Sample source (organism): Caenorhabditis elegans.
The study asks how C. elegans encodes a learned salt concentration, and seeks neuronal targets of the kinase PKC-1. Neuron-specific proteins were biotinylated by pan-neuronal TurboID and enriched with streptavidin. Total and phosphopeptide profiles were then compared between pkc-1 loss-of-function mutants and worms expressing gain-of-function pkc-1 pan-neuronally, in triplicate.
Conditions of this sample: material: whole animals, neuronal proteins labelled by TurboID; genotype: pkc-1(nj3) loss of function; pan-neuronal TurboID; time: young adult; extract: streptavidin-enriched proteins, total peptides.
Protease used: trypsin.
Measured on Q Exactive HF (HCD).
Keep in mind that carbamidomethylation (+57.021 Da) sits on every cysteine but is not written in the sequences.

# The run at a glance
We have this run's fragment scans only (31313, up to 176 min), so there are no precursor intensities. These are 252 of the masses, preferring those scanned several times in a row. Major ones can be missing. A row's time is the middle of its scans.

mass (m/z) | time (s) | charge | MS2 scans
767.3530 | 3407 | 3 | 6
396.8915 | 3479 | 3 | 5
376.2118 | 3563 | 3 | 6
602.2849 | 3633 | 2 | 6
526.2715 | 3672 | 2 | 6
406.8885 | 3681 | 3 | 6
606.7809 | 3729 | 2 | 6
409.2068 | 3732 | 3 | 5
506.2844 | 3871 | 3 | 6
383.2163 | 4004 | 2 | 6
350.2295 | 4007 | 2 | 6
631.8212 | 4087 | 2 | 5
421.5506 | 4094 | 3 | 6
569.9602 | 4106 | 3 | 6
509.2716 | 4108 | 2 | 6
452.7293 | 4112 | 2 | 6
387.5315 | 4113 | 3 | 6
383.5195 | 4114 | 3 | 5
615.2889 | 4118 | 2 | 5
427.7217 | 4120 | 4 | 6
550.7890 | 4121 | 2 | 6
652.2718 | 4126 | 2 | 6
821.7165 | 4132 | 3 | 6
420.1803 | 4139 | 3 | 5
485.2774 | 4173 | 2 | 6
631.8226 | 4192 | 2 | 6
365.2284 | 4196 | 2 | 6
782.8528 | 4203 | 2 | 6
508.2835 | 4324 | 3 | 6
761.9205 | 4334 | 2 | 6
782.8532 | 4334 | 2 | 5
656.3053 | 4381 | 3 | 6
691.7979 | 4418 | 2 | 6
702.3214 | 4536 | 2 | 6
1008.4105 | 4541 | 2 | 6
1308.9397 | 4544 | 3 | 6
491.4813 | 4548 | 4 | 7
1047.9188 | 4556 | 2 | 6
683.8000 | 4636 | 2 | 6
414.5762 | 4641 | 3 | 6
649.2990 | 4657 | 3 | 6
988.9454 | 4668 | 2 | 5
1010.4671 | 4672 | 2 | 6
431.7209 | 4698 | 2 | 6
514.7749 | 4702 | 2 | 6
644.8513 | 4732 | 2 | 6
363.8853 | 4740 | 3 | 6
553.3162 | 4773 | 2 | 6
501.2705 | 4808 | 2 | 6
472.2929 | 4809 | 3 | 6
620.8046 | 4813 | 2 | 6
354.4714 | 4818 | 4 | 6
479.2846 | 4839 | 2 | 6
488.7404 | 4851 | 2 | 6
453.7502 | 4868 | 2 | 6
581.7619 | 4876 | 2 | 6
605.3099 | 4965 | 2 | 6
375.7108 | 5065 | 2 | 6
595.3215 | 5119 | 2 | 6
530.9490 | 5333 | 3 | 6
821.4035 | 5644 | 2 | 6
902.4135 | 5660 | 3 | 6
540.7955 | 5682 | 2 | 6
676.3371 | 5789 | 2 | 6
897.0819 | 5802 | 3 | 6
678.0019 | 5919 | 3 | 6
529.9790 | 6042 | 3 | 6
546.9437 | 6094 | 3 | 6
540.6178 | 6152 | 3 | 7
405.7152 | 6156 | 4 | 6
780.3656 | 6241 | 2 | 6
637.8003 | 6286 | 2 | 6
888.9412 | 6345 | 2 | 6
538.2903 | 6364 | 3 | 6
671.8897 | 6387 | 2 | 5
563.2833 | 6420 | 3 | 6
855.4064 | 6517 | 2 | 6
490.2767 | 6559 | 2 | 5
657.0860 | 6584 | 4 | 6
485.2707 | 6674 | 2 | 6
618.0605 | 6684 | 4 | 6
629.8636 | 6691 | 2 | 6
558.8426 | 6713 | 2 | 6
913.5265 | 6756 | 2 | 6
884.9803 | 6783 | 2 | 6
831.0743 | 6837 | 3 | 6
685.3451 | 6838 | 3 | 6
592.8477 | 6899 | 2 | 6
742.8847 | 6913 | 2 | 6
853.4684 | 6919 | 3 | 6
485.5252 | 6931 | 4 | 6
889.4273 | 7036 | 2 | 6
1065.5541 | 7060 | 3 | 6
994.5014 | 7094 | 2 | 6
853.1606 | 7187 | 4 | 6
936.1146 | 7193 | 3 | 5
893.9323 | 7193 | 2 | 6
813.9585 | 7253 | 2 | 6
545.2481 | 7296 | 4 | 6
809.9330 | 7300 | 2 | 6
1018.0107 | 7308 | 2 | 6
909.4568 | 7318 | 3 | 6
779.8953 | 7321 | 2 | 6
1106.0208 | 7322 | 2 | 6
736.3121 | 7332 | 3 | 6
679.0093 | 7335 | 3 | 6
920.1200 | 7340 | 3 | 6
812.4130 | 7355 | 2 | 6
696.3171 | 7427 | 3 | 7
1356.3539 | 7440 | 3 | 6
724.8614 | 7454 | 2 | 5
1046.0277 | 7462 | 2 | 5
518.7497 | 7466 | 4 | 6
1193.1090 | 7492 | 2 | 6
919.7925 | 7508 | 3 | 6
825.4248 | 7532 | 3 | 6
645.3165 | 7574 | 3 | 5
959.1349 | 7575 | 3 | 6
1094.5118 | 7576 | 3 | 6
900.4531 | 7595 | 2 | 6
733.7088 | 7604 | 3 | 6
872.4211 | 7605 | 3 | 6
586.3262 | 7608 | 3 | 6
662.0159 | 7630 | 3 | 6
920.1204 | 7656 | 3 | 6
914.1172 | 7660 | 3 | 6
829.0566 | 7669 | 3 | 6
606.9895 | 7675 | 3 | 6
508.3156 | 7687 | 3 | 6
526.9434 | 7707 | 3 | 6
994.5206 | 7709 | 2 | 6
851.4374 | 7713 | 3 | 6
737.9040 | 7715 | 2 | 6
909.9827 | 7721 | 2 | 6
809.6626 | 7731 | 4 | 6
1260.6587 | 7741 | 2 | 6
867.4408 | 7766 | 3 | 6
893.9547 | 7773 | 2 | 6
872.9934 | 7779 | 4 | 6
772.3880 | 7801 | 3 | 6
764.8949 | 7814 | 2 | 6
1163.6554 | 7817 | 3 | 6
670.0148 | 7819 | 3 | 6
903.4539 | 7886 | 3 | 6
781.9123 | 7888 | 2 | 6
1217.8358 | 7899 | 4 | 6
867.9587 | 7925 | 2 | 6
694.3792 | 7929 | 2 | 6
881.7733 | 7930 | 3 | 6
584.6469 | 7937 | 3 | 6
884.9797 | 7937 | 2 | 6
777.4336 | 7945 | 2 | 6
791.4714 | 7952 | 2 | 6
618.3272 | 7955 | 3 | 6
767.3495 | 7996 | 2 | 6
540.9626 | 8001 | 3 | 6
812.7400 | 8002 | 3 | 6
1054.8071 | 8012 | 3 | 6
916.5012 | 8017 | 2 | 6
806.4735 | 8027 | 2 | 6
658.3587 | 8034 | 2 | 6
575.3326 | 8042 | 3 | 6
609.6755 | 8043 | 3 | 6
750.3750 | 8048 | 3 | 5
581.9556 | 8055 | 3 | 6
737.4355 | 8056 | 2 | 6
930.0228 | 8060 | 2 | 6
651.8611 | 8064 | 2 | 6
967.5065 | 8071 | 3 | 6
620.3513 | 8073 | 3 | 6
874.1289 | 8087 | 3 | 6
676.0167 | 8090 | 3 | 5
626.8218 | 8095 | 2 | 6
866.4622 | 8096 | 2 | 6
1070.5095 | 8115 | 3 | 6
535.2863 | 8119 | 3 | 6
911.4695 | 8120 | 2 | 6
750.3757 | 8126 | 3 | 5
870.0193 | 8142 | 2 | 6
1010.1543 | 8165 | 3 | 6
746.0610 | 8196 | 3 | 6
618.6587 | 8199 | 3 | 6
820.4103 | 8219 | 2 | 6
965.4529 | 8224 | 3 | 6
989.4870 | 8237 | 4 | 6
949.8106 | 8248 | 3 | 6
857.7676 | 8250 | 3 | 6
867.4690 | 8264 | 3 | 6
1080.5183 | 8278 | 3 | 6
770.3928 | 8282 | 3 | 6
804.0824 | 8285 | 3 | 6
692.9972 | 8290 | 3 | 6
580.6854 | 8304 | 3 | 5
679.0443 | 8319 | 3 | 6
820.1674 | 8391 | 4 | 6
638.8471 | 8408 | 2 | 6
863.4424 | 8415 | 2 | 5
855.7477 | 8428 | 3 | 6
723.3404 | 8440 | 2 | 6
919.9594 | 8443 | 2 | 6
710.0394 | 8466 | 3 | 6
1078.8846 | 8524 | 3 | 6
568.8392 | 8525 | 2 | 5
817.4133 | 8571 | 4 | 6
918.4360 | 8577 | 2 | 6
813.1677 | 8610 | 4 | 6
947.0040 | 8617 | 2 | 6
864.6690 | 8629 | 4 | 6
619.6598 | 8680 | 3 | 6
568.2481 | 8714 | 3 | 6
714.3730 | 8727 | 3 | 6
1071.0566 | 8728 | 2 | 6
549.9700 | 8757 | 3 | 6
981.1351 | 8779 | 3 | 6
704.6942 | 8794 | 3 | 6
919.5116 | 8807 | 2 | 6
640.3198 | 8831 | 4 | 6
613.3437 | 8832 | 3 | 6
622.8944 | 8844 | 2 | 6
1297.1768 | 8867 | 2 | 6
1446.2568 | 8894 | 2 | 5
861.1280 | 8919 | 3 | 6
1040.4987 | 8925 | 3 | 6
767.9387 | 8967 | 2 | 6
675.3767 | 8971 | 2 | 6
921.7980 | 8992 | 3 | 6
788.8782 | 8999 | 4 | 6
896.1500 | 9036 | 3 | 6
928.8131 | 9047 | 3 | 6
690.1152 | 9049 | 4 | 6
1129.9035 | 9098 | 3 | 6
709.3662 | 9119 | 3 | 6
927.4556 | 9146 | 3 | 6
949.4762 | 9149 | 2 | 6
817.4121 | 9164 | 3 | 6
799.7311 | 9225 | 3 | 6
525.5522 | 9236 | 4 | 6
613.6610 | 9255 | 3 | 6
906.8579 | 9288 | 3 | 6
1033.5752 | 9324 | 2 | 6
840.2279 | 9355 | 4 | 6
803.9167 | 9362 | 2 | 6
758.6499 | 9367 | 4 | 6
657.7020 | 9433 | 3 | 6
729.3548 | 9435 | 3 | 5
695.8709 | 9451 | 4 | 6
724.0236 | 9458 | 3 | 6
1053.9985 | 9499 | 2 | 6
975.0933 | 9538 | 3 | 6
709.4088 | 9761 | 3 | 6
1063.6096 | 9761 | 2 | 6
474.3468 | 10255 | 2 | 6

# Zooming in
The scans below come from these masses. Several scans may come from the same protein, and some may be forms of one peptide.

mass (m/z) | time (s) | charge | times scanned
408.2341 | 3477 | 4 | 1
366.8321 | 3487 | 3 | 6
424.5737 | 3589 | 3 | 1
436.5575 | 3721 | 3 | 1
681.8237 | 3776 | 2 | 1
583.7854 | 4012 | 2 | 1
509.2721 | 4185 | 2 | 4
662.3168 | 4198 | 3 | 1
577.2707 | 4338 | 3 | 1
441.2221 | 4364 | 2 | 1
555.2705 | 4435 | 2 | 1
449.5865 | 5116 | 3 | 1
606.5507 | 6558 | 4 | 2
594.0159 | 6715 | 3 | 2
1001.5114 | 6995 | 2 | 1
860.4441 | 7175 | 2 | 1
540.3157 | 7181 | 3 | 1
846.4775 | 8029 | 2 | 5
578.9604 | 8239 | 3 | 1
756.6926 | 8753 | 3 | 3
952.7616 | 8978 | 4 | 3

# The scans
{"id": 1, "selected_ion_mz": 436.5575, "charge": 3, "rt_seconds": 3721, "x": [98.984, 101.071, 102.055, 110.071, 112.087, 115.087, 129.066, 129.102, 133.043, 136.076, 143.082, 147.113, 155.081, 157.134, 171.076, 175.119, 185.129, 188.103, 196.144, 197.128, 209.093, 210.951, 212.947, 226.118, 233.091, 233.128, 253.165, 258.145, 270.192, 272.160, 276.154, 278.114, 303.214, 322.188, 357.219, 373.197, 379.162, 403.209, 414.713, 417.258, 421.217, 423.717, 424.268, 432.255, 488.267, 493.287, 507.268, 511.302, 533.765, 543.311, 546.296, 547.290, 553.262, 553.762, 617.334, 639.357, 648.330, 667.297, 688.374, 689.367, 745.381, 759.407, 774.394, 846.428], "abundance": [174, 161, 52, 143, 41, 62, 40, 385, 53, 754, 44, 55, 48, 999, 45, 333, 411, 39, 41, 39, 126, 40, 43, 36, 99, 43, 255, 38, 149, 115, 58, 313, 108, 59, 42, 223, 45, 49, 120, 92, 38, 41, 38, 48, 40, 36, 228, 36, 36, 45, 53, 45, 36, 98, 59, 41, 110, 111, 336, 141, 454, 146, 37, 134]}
Assignments:
y1	175.119
y2	303.214
y3	432.255
y5	648.330
y6	745.381
y6(2+)	373.197
y7	846.428
y7(2+)	423.717
b2	185.129
y7-H2O(2+)	414.713
y9-H2O(2+)	553.262
y9-NH3(2+)	553.762
a2	157.134
int EK	258.145
int YN	278.114
int YNT	379.162
immonium E	102.055
immonium R-NH3	112.087
immonium Y	136.076
Peptide candidates: {"AIYNTPSEEKR": "confident, 99%"}
Source protein: Vitellogenin-6 (vit-6, P18948)

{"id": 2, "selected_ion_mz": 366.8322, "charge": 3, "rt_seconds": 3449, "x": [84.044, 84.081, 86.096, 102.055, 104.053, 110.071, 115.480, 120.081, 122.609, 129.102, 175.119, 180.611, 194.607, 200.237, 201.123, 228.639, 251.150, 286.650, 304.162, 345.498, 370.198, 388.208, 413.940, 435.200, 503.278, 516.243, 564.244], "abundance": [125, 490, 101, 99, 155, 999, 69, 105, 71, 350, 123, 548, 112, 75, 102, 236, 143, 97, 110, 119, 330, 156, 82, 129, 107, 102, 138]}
Assignments:
y1	175.119
y2	304.162
y3	435.200
y4	564.244
b2	251.150
b3	388.208
b3(2+)	194.607
b3-H2O	370.198
parent-CH4SO(3+)	345.498
immonium E-H2O	84.044
immonium L/I	86.096
immonium E	102.055
immonium M	104.053
immonium H	110.071
Peptide candidates: {"HLHM(ox)EMER": "confident, 99%"}
Source protein: Large ribosomal subunit protein uL6 (rpl-9, Q95Y90)

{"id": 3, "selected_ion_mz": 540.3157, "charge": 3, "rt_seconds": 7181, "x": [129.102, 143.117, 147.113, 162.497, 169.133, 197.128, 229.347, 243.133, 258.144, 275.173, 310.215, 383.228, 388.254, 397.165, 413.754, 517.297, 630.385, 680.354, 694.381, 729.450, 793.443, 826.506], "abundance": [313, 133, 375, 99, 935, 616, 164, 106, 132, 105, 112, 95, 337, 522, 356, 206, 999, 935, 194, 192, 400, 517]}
Assignments:
y1	147.113
y2	275.173
y3	388.254
y4	517.297
y5	630.385
y6	729.450
y7	826.506
y7(2+)	413.754
b3	397.165
b6	680.354
b7	793.443
y1-H2O	129.102
y2-NH3	258.144
int PV-CO	169.133
int PV	197.128
int IE	243.133
int LPV	310.215
Peptide candidates: {"VCHLLGLPVIELQK": "confident, 99%"}
Source protein: Myosin-11 (nmy-1, Q20641)

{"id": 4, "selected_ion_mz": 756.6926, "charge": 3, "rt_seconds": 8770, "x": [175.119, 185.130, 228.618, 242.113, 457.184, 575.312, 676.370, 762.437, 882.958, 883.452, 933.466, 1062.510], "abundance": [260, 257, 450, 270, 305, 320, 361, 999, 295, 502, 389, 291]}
Assignments:
y1	175.119
y5	575.312
y6	676.370
y9	933.466
y10	1062.510
b5-H2O	457.184
Peptide candidates: {"GTGCVPLYNLMEDAATAEISR": "fairly confident, 90%"}
Source protein: Bifunctional glyoxylate cycle protein (icl-1, Q10663)

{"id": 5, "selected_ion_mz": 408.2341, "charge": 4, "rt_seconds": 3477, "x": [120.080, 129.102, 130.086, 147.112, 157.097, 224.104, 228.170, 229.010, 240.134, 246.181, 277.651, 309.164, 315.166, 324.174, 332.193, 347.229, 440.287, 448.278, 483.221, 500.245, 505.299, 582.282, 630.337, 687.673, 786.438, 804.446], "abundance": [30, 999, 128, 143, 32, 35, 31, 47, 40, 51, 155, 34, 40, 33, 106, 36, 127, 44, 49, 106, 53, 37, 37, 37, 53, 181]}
Assignments:
y1	147.112
y2	246.181
y3	347.229
y4	448.278
y5	505.299
y8	804.446
b3	315.166
b5	500.245
y1-H2O	129.102
y1-NH3	130.086
y2-H2O	228.170
y8-H2O	786.438
b2-H2O	240.134
b5-NH3	483.221
b6-NH3	582.282
Peptide candidates: {"KEGQGVVKPTTGTTVK": "confident, 99%"}
Source protein: peptidylprolyl isomerase (fkb-6, O45418)

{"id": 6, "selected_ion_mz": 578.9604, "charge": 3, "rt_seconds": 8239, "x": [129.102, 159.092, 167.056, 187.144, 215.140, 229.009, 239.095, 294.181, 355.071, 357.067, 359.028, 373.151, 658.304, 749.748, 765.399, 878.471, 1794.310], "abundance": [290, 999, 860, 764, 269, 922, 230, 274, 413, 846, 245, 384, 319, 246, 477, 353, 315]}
Assignments:
y2	294.181
y6	765.399
y7	878.471
b6	658.304
y1-H2O	129.102
int WAD	373.151
immonium W	159.092
Peptide candidates: {"LQSAEEAQLWADVFK": "fairly confident, 90%"}
Source protein: Bifunctional glyoxylate cycle protein (icl-1, Q10663)

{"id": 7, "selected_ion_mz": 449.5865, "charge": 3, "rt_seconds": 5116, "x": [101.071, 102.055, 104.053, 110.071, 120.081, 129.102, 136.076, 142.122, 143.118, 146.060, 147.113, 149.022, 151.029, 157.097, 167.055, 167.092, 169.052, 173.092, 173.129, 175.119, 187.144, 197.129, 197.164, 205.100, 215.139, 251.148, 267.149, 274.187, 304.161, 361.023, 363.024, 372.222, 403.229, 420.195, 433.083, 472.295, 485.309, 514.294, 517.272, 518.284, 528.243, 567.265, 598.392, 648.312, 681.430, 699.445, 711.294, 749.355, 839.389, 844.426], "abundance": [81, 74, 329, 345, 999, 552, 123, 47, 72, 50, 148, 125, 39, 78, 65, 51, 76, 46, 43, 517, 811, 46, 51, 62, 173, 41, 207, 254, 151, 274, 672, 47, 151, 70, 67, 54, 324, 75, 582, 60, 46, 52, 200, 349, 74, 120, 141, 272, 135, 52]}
Assignments:
y1	175.119
y2	274.187
y3	403.229
y4	517.272
y5	648.312
y6	749.355
b4	372.222
b5	485.309
b6	598.392
b7	699.445
y7-H2O	844.426
b7-H2O	681.430
immonium E	102.055
immonium M	104.053
Peptide candidates: {"KATALLTMNEVR": "confident, 99%"}
Source protein: peptidylprolyl isomerase (fkb-6, O45418)

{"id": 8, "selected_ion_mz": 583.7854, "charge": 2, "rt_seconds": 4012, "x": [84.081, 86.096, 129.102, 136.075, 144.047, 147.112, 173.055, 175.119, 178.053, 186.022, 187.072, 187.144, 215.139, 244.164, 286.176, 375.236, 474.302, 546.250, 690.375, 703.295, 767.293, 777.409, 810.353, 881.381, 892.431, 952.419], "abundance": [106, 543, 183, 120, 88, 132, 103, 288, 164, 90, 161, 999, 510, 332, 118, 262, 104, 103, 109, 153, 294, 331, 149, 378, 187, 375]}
Assignments:
y1	175.119
y4	546.250
y6	810.353
y7	881.381
y8	952.419
b2	215.139
b3	286.176
a2	187.144
immonium L/I	86.096
immonium Y	136.075
Peptide candidates: {"TLAATYCNPR": "confident, 99%"}
Source protein: DNA-directed RNA polymerase subunit (rpoa-1, G5ED21)

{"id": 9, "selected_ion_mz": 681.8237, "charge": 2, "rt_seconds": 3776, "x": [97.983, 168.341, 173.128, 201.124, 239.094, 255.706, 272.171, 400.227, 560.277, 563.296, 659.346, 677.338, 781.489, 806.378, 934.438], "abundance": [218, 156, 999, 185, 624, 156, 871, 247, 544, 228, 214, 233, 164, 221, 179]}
Assignments:
y2	272.171
y3	400.227
y4	563.296
y5	677.338
y6	806.378
y7	934.438
b2	201.124
a2	173.128
Peptide candidates: {"SLNNQENYQPR": "confident, 99%"}
Source protein: N-terminal methionine N(alpha)-acetyltransferase NatC (natc-2, O16486)

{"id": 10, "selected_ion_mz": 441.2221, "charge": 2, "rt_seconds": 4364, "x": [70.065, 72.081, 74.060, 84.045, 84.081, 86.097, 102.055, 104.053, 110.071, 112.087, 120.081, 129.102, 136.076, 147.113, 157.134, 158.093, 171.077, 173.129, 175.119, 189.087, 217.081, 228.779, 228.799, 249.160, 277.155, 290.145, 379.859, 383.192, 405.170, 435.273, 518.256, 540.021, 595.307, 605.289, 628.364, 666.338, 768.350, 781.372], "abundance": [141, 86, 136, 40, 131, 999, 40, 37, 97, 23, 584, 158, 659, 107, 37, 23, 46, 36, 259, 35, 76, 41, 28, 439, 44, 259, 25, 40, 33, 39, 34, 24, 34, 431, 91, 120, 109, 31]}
Assignments:
y1	175.119
y2	290.145
y3	405.170
y4	518.256
y5	605.289
y6	768.350
b2	277.155
y1-NH3	158.093
a2	249.160
immonium L/I	86.097
immonium R-NH3	112.087
immonium Y	136.076
Peptide candidates: {"LYSIDDR": "confident, 99%"}
Source protein: Apyrase apy-1 (apy-1, Q19202)

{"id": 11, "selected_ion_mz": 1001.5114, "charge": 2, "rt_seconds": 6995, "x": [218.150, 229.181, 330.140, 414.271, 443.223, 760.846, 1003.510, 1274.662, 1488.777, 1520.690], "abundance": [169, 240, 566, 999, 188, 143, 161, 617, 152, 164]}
Assignments:
y2	218.150
y4	414.271
y9	1003.510
y12	1274.662
y14	1488.777
b3	330.140
b4	443.223
Peptide candidates: {"NSQLADVGTLSEIEMPVAK": "fairly confident, 90%"}
Source protein: Small ribosomal subunit protein mS29 (dap-3, G5EFC8)

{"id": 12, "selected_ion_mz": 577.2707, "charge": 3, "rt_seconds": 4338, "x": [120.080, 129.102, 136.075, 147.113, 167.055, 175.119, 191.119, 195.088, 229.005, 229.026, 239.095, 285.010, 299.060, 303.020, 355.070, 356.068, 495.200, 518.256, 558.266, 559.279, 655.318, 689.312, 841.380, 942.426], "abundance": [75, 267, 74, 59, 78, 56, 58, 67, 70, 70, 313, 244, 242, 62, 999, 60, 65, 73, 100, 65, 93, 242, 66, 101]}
Assignments:
y1	147.113
y5	518.256
y6	655.318
y8	841.380
y9	942.426
b2	195.088
b5	558.266
b6	689.312
y1-H2O	129.102
immonium Y	136.075
Peptide candidates: {"HGYSLMVTADHGNAEK": "confident, 99%"}
Source protein: 2,3-bisphosphoglycerate-independent phosphoglycerate mutase (ipgm-1, G5EFZ1)

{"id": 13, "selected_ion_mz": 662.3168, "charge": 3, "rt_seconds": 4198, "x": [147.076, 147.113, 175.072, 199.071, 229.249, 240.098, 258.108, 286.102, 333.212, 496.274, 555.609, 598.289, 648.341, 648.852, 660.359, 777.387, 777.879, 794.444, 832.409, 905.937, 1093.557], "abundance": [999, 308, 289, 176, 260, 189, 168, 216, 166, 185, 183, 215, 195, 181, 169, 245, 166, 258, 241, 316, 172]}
Assignments:
y1	147.113
y3	333.212
y4	496.274
y7	794.444
y11(2+)	648.341
y13(2+)	777.387
y15(2+)	905.937
b2	175.072
y14-H2O(2+)	832.409
b3-H2O	286.102
a2	147.076
int EQ-H2O	240.098
int EQ	258.108
Peptide candidates: {"SSEQEEHINHANLYSVK": "fairly confident, 90%"}
Source protein: Apyrase apy-1 (apy-1, Q19202)

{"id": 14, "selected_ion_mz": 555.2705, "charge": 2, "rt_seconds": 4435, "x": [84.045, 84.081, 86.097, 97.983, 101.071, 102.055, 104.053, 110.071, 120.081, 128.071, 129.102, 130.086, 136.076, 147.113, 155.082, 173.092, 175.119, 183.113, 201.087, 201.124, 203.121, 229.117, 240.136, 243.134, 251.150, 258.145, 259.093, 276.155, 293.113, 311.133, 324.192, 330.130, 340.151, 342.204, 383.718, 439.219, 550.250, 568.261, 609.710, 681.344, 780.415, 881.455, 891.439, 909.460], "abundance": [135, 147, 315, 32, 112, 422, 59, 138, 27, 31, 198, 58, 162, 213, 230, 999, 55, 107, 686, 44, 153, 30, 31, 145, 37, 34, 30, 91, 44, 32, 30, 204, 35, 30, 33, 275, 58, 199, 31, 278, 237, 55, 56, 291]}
Assignments:
y1	147.113
y2	276.155
y3	439.219
y4	568.261
y5	681.344
y6	780.415
y7	909.460
b2	201.087
b3	330.130
y1-H2O	129.102
y1-NH3	130.086
y2-H2O	258.145
y4-H2O	550.250
y7-H2O	891.439
a2	173.092
int EV-CO	201.124
int EV	229.117
int LE	243.134
int EE	259.093
int EY	293.113
int EVL-H2O	324.192
int EVL	342.204
immonium E-H2O	84.045
immonium K-NH3	84.081
immonium L/I	86.097
immonium E	102.055
immonium Y	136.076
Peptide candidates: {"AEEVLEYEK": "confident, 99%"}
Source protein: peptidylprolyl isomerase (fkb-6, O45418)

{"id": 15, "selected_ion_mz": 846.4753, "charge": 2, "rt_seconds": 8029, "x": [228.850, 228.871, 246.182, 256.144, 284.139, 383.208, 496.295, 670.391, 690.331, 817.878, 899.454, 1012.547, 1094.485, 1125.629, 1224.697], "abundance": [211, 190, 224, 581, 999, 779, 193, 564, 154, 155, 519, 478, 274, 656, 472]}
Assignments:
y2	246.182
y7	670.391
y9	899.454
y10	1012.547
y11	1125.629
y12	1224.697
int PW-CO	256.144
int PW	284.139
int PWV	383.208
int LPWV	496.295
Peptide candidates: {"ALPWVLLNDGPGNVVK": "fairly confident, 90%"}
Source protein: Apyrase apy-1 (apy-1, Q19202)

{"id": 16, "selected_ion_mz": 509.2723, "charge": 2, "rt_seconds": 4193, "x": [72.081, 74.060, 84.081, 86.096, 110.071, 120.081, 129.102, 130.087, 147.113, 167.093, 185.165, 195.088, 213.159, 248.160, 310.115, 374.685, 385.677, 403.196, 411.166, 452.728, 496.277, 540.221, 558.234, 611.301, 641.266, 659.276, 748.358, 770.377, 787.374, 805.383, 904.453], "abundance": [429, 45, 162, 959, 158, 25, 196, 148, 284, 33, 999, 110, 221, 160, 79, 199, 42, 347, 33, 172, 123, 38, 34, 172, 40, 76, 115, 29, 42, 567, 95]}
Assignments: no ion series assigned
Peptide candidates: no peptide assigned

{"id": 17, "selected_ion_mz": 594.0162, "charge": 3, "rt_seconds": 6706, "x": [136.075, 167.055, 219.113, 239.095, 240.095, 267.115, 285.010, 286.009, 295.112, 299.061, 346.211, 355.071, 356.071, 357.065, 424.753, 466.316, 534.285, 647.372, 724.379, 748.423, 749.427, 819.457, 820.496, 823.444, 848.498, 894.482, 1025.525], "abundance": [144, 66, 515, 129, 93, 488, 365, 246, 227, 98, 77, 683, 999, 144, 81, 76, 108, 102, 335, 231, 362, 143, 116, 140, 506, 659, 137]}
Assignments:
y3	346.211
y5	534.285
y6	647.372
y7	748.423
y8	819.457
b4	466.316
b7	749.427
b8	848.498
b8(2+)	424.753
Peptide candidates: {"RVPLPEGVIATISTAQK": "confident, 99%"}
Source protein: Large ribosomal subunit protein uL6 (rpl-9, Q95Y90)

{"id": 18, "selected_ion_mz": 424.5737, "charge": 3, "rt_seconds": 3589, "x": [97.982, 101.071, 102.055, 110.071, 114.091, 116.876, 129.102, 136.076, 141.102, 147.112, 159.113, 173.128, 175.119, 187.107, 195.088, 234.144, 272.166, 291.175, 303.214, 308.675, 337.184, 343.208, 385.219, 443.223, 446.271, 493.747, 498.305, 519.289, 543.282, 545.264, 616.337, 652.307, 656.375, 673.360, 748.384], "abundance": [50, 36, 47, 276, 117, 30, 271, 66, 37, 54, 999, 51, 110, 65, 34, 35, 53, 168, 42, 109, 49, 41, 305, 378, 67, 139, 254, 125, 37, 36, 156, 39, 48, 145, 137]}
Assignments:
y1	147.112
y2	303.214
y4	519.289
y5	616.337
y5(2+)	308.675
y6	673.360
y6(2+)	337.184
b3	385.219
b4	498.305
b6	656.375
y1-H2O	129.102
b5-H2O(2+)	291.175
immonium E	102.055
Peptide candidates: {"RVEITGPTDRK": "confident, 99%"}
Source protein: Bifunctional glyoxylate cycle protein (icl-1, Q10663)

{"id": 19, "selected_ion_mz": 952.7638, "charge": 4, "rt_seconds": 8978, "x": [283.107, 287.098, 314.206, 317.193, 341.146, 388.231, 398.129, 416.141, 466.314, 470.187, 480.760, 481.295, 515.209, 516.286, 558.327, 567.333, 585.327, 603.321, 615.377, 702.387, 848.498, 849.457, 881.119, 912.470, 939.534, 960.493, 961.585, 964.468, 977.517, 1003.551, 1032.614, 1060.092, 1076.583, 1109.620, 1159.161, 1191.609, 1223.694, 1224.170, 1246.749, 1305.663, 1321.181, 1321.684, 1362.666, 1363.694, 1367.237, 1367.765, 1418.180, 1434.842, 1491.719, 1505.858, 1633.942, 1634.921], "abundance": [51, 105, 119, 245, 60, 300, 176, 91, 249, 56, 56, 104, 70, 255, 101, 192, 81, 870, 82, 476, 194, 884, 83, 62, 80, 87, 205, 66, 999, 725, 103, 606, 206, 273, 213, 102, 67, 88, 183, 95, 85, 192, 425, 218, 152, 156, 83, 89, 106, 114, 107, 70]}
Assignments:
y3	317.193
y4	388.231
y5	516.286
y6	603.321
y7	702.387
y8	849.457
y9	977.517
y10	1076.583
y11	1191.609
y12	1305.663
y13	1362.666
y14	1491.719
b4	466.314
b8	848.498
b9	961.585
b9(2+)	481.295
b10	1032.614
b11(2+)	567.333
b12	1246.749
b14	1434.842
b15	1505.858
b16	1633.942
b19(2+)	1003.551
b20(2+)	1060.092
b21(2+)	1109.620
b22(2+)	1159.161
b23(2+)	1223.694
y9-NH3	960.493
b11-H2O(2+)	558.327
int GND	287.098
int EGND	416.141
Peptide candidates: {"RVPLPEGVIATISTAQKDEIVVEGNDVQFVSQAAAR": "confident, 99%"}
Source protein: Large ribosomal subunit protein uL6 (rpl-9, Q95Y90)

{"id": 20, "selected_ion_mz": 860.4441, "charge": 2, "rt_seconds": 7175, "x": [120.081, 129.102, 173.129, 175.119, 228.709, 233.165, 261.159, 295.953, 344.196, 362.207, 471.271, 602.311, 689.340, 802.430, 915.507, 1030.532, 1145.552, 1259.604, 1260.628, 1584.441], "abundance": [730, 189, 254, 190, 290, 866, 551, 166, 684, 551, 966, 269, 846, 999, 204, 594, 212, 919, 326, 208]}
Assignments:
y1	175.119
y4	471.271
y5	602.311
y6	689.340
y7	802.430
y8	915.507
y9	1030.532
y10	1145.552
y11	1259.604
b2	261.159
b3	362.207
b3-H2O	344.196
a2	233.165
immonium F	120.081
Peptide candidates: {"FLTVNDDILSMPQAR": "confident, 99%"}
Source protein: C-type LECtin (hrg-11.2, Q19853)

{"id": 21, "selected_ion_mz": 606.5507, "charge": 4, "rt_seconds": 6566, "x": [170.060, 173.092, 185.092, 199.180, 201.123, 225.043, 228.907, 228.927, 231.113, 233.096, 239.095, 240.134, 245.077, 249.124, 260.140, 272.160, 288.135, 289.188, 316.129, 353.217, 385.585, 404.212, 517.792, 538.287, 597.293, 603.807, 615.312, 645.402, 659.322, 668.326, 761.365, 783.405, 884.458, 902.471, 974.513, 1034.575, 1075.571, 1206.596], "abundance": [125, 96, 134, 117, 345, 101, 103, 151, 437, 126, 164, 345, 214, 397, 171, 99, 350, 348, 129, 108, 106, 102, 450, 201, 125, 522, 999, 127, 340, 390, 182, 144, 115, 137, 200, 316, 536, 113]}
Assignments:
y3	289.188
y4	404.212
y6	645.402
y9	974.513
y10	1075.571
y10(2+)	538.287
y11	1206.596
y11(2+)	603.807
y12(2+)	668.326
y13(2+)	761.365
b8	902.471
y2-NH3	201.123
y3-NH3	272.160
y12-H2O(2+)	659.322
b5-H2O	615.312
b7-H2O	783.405
b8-H2O	884.458
a2	249.124
int AT	173.092
int MT	233.096
int TW-CO	260.140
int TW	288.135
int WE	316.129
Peptide candidates: {"EFEKVPATWEMTAEEKLDAAK": "fairly confident, 90%"}
Source protein: peptidylprolyl isomerase (fkb-6, O45418)

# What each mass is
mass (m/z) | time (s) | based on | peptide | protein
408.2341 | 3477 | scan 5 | KEGQGVVKPTTGTTVK | fkb-6
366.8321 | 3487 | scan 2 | HLHM(ox)EMER | rpl-9
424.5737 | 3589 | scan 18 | RVEITGPTDRK | icl-1
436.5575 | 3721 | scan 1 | AIYNTPSEEKR | vit-6
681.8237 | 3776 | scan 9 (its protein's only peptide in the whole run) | SLNNQENYQPR | natc-2 (rests on one peptide)
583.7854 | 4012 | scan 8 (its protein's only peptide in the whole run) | TLAATYCNPR | rpoa-1 (rests on one peptide)
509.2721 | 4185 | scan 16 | no label | -
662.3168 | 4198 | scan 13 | SSEQEEHINHANLYSVK | apy-1
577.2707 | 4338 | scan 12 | HGYSLMVTADHGNAEK | ipgm-1
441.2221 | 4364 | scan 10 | LYSIDDR | apy-1
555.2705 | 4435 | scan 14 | AEEVLEYEK | fkb-6
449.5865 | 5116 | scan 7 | KATALLTMNEVR | fkb-6
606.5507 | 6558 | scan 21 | EFEKVPATWEMTAEEKLDAAK | fkb-6
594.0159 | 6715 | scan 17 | RVPLPEGVIATISTAQK | rpl-9
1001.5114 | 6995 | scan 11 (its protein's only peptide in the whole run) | NSQLADVGTLSEIEMPVAK | dap-3 (rests on one peptide)
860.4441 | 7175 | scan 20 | FLTVNDDILSMPQAR | hrg-11.2
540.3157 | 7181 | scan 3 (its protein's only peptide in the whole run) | VCHLLGLPVIELQK | nmy-1 (rests on one peptide)
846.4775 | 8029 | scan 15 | ALPWVLLNDGPGNVVK | apy-1
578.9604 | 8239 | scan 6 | LQSAEEAQLWADVFK | icl-1
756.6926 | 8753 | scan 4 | GTGCVPLYNLMEDAATAEISR | icl-1
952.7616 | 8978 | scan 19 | RVPLPEGVIATISTAQKDEIVVEGNDVQFVSQAAAR | rpl-9

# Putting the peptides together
- Scans 2, 17 and 19: 3 peptides of Large ribosomal subunit protein uL6 (rpl-9, Q95Y90). These scans cover residues 40-47 and 123-158 of its 189 residues.
- Scans 4, 6 and 18: 3 peptides of Bifunctional glyoxylate cycle protein (icl-1, Q10663). These scans cover residues 525-535, 651-665 and 869-889 of its 968 residues.
- Scans 5, 7, 14 and 21: 4 peptides of peptidylprolyl isomerase (fkb-6, O45418). These scans cover residues 22-37, 235-255, 280-288 and 343-354 of its 431 residues.
- Scans 10, 13 and 15: 3 peptides of Apyrase apy-1 (apy-1, Q19202). These scans cover residues 32-48, 128-134 and 146-161 of its 355 residues.